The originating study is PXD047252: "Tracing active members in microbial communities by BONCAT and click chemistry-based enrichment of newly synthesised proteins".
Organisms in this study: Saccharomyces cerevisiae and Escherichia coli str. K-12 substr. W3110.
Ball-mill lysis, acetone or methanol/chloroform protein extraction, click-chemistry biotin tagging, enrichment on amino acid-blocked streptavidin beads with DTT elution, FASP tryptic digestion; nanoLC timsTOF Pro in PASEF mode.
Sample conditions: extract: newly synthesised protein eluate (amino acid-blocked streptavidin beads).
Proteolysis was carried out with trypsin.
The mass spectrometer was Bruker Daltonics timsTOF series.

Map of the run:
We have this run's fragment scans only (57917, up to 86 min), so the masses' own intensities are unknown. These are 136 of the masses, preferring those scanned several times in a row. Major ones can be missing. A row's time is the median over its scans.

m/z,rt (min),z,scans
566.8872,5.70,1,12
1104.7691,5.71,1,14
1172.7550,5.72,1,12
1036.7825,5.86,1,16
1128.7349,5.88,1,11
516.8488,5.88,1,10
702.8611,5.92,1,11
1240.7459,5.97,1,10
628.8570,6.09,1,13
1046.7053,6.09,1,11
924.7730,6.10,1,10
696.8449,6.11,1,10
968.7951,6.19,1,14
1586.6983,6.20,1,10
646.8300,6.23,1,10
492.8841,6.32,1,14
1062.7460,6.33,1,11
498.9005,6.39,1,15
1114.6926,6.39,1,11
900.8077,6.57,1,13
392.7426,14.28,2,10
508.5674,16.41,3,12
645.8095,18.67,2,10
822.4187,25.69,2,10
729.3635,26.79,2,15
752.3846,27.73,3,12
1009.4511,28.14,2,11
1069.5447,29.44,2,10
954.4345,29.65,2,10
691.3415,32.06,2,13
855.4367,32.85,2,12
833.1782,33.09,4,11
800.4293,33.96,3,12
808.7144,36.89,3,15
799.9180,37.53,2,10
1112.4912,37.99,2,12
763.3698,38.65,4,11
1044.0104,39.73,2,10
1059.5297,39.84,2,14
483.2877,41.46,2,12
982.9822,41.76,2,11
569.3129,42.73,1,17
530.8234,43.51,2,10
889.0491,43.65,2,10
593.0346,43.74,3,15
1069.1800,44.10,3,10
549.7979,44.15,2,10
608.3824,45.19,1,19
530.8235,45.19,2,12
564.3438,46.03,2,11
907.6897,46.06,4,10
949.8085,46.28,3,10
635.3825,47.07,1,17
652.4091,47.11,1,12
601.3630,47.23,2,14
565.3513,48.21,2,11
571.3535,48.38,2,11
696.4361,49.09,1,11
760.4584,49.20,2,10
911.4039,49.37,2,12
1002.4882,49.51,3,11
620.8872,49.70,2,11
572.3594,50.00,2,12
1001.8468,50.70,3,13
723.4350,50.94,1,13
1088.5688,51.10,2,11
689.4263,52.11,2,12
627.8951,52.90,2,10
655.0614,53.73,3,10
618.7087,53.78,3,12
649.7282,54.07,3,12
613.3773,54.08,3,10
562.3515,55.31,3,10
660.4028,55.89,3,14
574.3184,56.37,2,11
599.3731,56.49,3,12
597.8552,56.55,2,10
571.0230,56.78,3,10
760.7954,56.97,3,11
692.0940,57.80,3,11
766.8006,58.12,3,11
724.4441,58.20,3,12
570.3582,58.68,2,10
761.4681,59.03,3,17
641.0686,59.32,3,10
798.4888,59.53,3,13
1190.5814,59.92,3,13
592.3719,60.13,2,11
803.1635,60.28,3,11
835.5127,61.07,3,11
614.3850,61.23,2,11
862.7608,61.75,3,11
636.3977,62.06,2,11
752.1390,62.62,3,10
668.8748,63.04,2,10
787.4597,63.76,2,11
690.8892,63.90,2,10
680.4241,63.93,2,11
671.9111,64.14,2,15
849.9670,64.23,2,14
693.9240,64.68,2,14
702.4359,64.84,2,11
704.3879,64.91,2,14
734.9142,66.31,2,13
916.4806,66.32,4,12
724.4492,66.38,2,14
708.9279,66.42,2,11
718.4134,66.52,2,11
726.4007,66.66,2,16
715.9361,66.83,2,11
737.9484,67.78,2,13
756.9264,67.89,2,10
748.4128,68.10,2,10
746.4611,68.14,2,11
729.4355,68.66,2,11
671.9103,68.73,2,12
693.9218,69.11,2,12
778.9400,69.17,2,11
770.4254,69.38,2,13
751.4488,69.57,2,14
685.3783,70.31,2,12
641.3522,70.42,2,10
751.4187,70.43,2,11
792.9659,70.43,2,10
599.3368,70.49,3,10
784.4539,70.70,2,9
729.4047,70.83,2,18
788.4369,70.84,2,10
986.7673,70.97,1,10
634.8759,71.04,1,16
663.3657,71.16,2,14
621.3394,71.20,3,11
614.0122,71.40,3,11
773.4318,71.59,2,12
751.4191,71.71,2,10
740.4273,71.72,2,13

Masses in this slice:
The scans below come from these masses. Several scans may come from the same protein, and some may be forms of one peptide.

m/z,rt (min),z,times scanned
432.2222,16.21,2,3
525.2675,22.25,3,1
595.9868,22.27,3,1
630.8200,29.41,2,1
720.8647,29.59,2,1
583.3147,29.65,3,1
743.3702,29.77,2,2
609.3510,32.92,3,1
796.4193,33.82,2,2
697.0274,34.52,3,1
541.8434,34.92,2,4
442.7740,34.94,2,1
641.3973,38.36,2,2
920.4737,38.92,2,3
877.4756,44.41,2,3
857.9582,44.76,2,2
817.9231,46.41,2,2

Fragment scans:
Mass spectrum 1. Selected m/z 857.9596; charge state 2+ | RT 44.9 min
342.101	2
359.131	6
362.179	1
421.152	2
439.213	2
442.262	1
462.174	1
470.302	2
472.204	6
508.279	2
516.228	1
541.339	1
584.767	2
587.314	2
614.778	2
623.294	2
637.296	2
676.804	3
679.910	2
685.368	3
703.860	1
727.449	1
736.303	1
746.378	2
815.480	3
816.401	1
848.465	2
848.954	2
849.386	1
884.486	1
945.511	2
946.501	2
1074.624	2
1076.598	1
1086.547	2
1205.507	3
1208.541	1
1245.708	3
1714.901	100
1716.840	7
Assignments: 685.368 (y6), 945.511 (y8), 472.204 (b4), 848.954 (precursor-H2O 2+), 1714.901 (precursor)
Call: DNEIVAKLFNELGPR - possible

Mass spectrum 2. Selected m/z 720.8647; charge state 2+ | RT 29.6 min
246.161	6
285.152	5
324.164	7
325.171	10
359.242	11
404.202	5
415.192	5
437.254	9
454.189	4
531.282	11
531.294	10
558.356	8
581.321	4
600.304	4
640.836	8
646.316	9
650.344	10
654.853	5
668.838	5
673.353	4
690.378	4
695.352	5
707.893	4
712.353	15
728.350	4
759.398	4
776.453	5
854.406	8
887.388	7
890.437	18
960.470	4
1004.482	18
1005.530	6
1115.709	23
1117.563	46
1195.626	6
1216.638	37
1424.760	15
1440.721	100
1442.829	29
Assignments: 359.242 (y3), 531.294 (y5), 646.316 (y6), 759.398 (y7), 890.437 (y8), 1004.482 (y9), 1117.563 (y10), 1216.638 (y11), 324.164 (b3), 437.254 (b4), 600.304 (y11-NH3 2+), 668.838 (y12-NH3 2+), 712.353 (precursor-NH3 2+), 1440.721 (precursor)
Call: SHVINMLDGDALR - confident

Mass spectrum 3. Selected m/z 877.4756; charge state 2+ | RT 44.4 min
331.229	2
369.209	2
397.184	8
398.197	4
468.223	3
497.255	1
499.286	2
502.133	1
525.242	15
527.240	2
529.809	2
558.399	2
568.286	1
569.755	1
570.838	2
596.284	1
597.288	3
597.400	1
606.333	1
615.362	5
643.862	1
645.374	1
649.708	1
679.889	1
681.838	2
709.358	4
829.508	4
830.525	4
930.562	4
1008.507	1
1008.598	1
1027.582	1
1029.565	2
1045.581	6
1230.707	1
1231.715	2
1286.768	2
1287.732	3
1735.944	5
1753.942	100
Assignments: 331.229 (y3), 558.399 (y5), 829.508 (y8), 930.562 (y9), 1045.581 (y10), 615.362 (y12 2+), 643.862 (y13 2+), 397.184 (b3), 468.223 (b4), 525.242 (b5), 596.284 (b6), 709.358 (b7), 1027.582 (y10-H2O), 570.838 (y11-H2O 2+), 568.286 (a6), 1753.942 (precursor)
Call: (pyro)-QVWAGAIDTVGDKVLAK - confident

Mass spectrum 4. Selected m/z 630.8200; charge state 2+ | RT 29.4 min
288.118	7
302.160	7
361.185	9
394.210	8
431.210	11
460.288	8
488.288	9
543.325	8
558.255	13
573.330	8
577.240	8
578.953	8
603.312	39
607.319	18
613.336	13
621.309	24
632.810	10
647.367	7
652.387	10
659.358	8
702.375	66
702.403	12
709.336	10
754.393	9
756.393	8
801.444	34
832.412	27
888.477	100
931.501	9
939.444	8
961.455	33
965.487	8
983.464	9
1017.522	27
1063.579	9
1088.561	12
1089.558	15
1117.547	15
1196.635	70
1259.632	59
Assignments: 488.288 (y4), 603.312 (y5), 702.375 (y6), 801.444 (y7), 888.477 (y8), 1017.522 (y9), 1088.561 (y10), 288.118 (internal-AES), 1089.558 (y10 M+1)
Call: ATAESVVDAIER - confident

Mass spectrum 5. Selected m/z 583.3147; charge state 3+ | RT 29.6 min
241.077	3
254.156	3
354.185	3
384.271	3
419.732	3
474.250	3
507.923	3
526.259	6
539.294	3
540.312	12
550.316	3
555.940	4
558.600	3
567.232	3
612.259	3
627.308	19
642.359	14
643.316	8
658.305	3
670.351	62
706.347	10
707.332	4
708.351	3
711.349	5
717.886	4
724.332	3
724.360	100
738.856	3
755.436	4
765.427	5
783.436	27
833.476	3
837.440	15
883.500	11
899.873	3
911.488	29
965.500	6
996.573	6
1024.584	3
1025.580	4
Assignments: 526.259 (y4), 627.308 (y5), 724.360 (y6), 837.440 (y7), 965.500 (y8), 670.351 (b6), 783.436 (b7), 911.488 (b8), 1024.584 (b9), 706.347 (y6-H2O), 707.332 (y6-NH3), 474.250 (y8-H2O 2+), 765.427 (b7-H2O), 642.359 (a6), 755.436 (a7), 883.500 (a8), 1025.580 (b9 M+1)
Call: RLAAEELQLPTSTYR - probable

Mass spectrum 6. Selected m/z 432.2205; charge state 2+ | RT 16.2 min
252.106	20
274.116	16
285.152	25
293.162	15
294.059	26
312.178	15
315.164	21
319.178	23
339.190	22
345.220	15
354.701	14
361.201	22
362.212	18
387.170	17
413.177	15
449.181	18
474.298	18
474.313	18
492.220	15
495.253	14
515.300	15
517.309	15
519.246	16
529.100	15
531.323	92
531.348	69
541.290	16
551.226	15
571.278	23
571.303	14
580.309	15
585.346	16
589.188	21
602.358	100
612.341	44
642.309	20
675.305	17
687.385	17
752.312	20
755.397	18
Assignments: 474.298 (y4), 531.323 (y5), 602.358 (y6), 585.346 (y6-NH3), 413.177 (b5-CH4SO)
Call: NM(ox)AGSLVR - possible

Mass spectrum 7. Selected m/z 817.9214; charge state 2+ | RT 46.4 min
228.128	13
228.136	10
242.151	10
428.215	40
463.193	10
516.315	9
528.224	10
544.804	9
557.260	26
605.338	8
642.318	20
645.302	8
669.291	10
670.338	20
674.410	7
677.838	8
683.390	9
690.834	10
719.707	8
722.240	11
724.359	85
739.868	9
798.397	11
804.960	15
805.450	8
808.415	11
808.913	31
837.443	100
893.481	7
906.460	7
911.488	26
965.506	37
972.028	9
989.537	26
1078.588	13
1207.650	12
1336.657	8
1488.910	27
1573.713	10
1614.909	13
Compared with scan 5, this peptide measures about 113.09 Da lighter. The peaks in common include scan 5's y6, y7 and y8. Shifted by that mass: that scan's b6 to 557.260 (b5 here), b7 to 670.338 (b6 here), b8 to 798.397 (b7 here), b9 to 911.488 (b8 here).
Assignments: 724.359 (y6), 837.443 (y7), 965.506 (y8), 1078.588 (y9), 1207.650 (y10), 1336.657 (y11), 739.868 (y13 2+), 228.136 (b2), 428.215 (b4), 557.260 (b5), 670.338 (b6), 798.397 (b7), 911.488 (b8), 893.481 (b8-H2O), 808.913 (precursor-H2O 2+), 242.151 (internal-LQ)
Call: (carb)-LAAEELQLPTSTYR - probable

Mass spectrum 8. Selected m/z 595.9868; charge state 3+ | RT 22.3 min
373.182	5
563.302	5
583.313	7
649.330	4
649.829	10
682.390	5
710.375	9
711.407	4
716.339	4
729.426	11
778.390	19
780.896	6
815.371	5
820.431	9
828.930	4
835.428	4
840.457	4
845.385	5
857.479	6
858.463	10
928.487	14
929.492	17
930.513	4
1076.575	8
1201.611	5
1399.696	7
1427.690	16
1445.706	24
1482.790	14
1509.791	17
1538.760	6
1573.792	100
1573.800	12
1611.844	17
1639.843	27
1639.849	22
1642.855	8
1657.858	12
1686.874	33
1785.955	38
Assignments: 729.426 (y6), 858.463 (y7), 929.492 (y8), 1076.575 (y9), 1573.800 (y13), 1686.874 (y14), 710.375 (b6), 928.487 (b8), 1639.843 (b14), 820.431 (b14 2+), 711.407 (y6-H2O), 840.457 (y7-H2O), 778.390 (y13-H2O 2+), 835.428 (y14-NH3 2+), 682.390 (a6), 1611.844 (a14), 1785.955 (precursor), 373.182 (internal-ESR), 716.339 (internal-PRDEFA)
Call: VLPRDEFAESRPLEK - confident

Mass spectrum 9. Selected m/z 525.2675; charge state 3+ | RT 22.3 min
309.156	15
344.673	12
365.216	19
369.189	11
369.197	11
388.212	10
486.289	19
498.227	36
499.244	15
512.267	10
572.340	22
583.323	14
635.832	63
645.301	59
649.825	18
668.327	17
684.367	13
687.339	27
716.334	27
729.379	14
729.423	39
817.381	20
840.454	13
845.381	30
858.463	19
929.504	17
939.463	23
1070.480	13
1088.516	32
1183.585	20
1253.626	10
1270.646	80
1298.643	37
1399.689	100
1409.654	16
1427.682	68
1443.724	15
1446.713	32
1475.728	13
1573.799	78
Relative to scan 8, this peptide measures about 212.16 Da lighter. Recurring here: scan 8's y6, y7 and y8. Moved by the same mass: that scan's b6 to 498.227 (b4 here), b8 to 716.334 (b6 here), b14 to 1427.682 (b12 here).
Assignments: 486.289 (y4), 729.423 (y6), 365.216 (y6 2+), 858.463 (y7), 929.504 (y8), 369.189 (b3), 498.227 (b4), 645.301 (b5), 716.334 (b6), 845.381 (b7), 1088.516 (b9), 1298.643 (b11), 649.825 (b11 2+), 1427.682 (b12), 840.454 (y7-H2O), 1070.480 (b9-H2O), 1409.654 (b12-H2O), 817.381 (a7), 1270.646 (a11), 1399.689 (a12), 1573.799 (precursor)
Call: PRDEFAESRPLEK - confident

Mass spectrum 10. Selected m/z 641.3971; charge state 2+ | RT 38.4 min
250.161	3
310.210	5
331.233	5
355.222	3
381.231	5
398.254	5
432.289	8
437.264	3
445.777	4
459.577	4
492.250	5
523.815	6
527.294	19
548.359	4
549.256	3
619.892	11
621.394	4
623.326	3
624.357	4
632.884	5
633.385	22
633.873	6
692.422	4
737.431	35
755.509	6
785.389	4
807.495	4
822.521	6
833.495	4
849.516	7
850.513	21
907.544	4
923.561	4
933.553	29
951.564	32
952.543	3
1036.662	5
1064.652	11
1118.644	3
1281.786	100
Assignments: 331.233 (y3), 432.289 (y4), 755.509 (y7), 398.254 (b3), 527.294 (b4), 624.357 (b5), 737.431 (b6), 850.513 (b7), 951.564 (b8), 1064.652 (b9), 381.231 (b3-NH3), 833.495 (b7-NH3), 933.553 (b8-H2O), 523.815 (b9-H2O 2+), 1118.644 (b10-NH3), 822.521 (a7), 632.884 (precursor-NH3 2+), 1281.786 (precursor)
Call: (carb)-RVVEPLITLAK - likely

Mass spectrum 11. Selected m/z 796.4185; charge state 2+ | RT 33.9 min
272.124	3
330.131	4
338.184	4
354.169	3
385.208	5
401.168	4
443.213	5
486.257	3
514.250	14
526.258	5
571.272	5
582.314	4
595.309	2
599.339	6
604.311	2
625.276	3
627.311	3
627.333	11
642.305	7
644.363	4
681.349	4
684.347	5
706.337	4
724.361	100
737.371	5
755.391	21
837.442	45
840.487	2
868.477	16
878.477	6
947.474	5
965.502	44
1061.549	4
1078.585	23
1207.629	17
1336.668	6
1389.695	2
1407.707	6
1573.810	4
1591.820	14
Against scan 7, this peptide measures about 43.01 Da lighter. Recurring here: that scan's y6, y7, y8, y9, y10 and y11. Shifted by that mass: scan 7's b4 to 385.208, b5 to 514.250, b6 to 627.333, b7 to 755.391, b8 to 868.477.
Assignments: 338.184 (y2), 526.258 (y4), 627.311 (y5), 724.361 (y6), 837.442 (y7), 965.502 (y8), 1078.585 (y9), 1207.629 (y10), 604.311 (y10 2+), 1336.668 (y11), 1407.707 (y12), 385.208 (b4), 514.250 (b5), 627.333 (b6), 755.391 (b7), 868.477 (b8), 1061.549 (y9-NH3), 595.309 (y10-H2O 2+), 1389.695 (y12-H2O), 486.257 (a5), 599.339 (a6), 1591.820 (precursor), 272.124 (internal-AAE), 330.131 (internal-AEE), 401.168 (internal-AAEE), 443.213 (internal-AEEL)
Call: LAAEELQLPTSTYR - confident

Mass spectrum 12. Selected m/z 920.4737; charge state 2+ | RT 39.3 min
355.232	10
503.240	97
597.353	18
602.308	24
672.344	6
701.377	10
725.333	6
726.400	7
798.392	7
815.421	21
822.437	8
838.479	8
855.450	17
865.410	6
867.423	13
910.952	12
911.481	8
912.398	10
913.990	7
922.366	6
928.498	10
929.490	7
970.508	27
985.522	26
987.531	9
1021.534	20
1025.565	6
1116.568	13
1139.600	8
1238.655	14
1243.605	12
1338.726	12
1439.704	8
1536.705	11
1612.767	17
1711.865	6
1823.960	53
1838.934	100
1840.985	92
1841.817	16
Assignments: 503.240 (y4), 602.308 (y5), 701.377 (y6), 815.421 (y7), 928.498 (y8), 985.522 (y9), 1243.605 (y11), 355.232 (b3), 597.353 (b5), 726.400 (b6), 855.450 (b7), 1025.565 (b9), 1139.600 (b10), 1238.655 (b11), 798.392 (y7-NH3), 911.481 (precursor-H2O 2+)
Call: LIQLEEEGLNVVPC(cam)AR - probable

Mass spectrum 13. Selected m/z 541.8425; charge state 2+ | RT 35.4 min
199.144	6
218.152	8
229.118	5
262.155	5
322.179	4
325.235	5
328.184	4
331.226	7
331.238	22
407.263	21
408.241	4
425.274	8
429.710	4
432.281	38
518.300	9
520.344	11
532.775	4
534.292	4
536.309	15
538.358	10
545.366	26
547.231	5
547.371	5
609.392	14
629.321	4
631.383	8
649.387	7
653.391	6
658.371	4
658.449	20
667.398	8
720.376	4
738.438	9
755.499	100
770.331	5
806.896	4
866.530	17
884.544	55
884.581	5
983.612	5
Assignments: 218.152 (y2), 432.281 (y4), 545.366 (y5), 658.449 (y6), 755.499 (y7), 884.544 (y8), 983.612 (y9), 199.144 (b2), 328.184 (b3), 866.530 (y8-H2O), 229.118 (internal-VE), 425.274 (internal-PLIT), 538.358 (internal-PLITL)
Call: VVEPLITLAK - confident

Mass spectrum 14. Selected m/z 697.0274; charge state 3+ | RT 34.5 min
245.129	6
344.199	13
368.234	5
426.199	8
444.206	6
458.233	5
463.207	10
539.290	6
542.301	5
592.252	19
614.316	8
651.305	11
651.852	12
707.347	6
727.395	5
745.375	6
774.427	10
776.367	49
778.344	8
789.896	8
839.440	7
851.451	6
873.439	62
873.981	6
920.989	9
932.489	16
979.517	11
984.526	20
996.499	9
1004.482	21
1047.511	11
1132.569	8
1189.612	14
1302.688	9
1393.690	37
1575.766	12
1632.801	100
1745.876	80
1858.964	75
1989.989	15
Assignments: 463.207 (y3), 592.252 (y4), 776.367 (y6), 1004.482 (y8), 1132.569 (y9), 1189.612 (y10), 1302.688 (y11), 651.852 (y11 2+), 1575.766 (y14), 1632.801 (y15), 1745.876 (y16), 873.439 (y16 2+), 1858.964 (y17), 1989.989 (y18), 344.199 (b3), 707.347 (y12-H2O 2+), 920.989 (y17-H2O 2+), 245.129 (internal-ML)
Call: VMLLGSGELGKEVAIEC(cam)QR - confident

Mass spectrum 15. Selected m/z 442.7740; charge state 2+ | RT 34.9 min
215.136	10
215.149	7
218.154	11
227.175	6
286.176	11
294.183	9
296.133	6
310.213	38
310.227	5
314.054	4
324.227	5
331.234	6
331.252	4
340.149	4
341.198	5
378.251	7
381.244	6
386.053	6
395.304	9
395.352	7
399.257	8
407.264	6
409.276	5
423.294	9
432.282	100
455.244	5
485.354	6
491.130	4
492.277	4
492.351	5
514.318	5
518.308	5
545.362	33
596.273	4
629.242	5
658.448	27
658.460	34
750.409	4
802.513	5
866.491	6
Relative to scan 13, this peptide measures about 198.14 Da lighter. Recurring here: that scan's y2, y4, y5 and y6.
Assignments: 218.154 (y2), 331.234 (y3), 432.282 (y4), 545.362 (y5), 658.448 (y6), 378.251 (y7 2+), 227.175 (internal-LI), 286.176 (internal-TLA), 324.227 (internal-PLI), 399.257 (internal-ITLA)
Call: EPLITLAK - confident

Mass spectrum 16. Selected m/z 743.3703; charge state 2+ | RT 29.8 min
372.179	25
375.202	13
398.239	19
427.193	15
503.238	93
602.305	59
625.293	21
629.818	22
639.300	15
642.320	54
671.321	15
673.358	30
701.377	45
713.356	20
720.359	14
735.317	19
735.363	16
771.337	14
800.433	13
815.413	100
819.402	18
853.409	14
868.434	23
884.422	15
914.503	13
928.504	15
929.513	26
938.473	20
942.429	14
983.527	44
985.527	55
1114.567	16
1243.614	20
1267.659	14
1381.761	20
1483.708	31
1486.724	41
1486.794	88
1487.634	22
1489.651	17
Relative to scan 12, the neutral mass is about 354.21 Da lighter. Shared peaks include scan 12's y4, y5, y6, y7, y8, y9 and y11.
Assignments: 503.238 (y4), 602.305 (y5), 701.377 (y6), 815.413 (y7), 928.504 (y8), 985.527 (y9), 1114.567 (y10), 1243.614 (y11), 372.179 (b3), 671.321 (b6), 884.422 (b8)
Call: LEEEGLNVVPC(cam)AR - confident

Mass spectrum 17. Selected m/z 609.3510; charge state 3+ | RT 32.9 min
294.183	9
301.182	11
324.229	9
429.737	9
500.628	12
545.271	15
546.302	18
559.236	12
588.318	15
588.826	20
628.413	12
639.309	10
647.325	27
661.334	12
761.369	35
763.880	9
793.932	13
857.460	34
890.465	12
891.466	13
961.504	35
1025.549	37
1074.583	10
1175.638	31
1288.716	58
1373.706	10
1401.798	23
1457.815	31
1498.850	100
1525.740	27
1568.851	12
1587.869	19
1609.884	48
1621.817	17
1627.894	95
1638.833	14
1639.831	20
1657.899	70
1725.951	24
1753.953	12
Against scan 13, the neutral mass is about 743.36 Da heavier. Shifted by that mass: that scan's y2 to 961.504 (y9 here), y4 to 1175.638 (y11 here), y5 to 1288.716 (y12 here), y6 to 1401.798 (y13 here), y7 to 1498.850 (y14 here).
Assignments: 546.302 (y5), 661.334 (y6), 890.465 (y8), 961.504 (y9), 1074.583 (y10), 1175.638 (y11), 588.318 (y11 2+), 1288.716 (y12), 1401.798 (y13), 1498.850 (y14), 1627.894 (y15), 1609.884 (y15-H2O), 324.229 (internal-PLI), 891.466 (y8 M+1)
Call: VVEPLITLAKTDSVANR - confident

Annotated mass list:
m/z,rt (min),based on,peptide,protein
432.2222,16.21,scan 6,NM(ox)AGSLVR (uncertain),"rplQ, if the peptide is right"
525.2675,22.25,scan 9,PRDEFAESRPLEK,acuI
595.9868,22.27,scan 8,VLPRDEFAESRPLEK,acuI
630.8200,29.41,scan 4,ATAESVVDAIER,purT
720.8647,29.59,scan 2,SHVINMLDGDALR,purT
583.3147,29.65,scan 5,RLAAEELQLPTSTYR,purT
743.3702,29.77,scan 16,LEEEGLNVVPC(cam)AR,purT
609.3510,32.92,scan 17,VVEPLITLAKTDSVANR,rplQ
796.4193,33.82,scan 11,LAAEELQLPTSTYR,purT
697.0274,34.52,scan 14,VMLLGSGELGKEVAIEC(cam)QR,purT
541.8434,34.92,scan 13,VVEPLITLAK,rplQ
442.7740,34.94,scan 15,EPLITLAK,rplQ
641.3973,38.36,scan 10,(carb)-RVVEPLITLAK (uncertain),"rplQ, if the peptide is right"
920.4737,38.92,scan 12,LIQLEEEGLNVVPC(cam)AR,purT
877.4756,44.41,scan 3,(pyro)-QVWAGAIDTVGDKVLAK,acuI
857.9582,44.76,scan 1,DNEIVAKLFNELGPR (uncertain),"rplQ, if the peptide is right"
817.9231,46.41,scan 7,(carb)-LAAEELQLPTSTYR,purT

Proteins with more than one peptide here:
- Scans 2, 4, 5, 7, 11, 12, 14 and 16: 7 peptides of Formate-dependent phosphoribosylglycinamide formyltransferase (purT, P33221). These scans cover residues 15-33, 56-68, 91-106, 119-133 and 369-380 of its 392 residues.
- Scans 3, 8 and 9: 3 peptides of Probable acrylyl-CoA reductase AcuI (acuI, P26646). These scans cover residues 195-226 of its 324 residues.
- Scans 13, 15 and 17: 3 peptides of Large ribosomal subunit protein bL17 (rplQ, P0AG46). These scans cover residues 47-63 of its 127 residues. Scans 1, 6 and 10 may belong here too.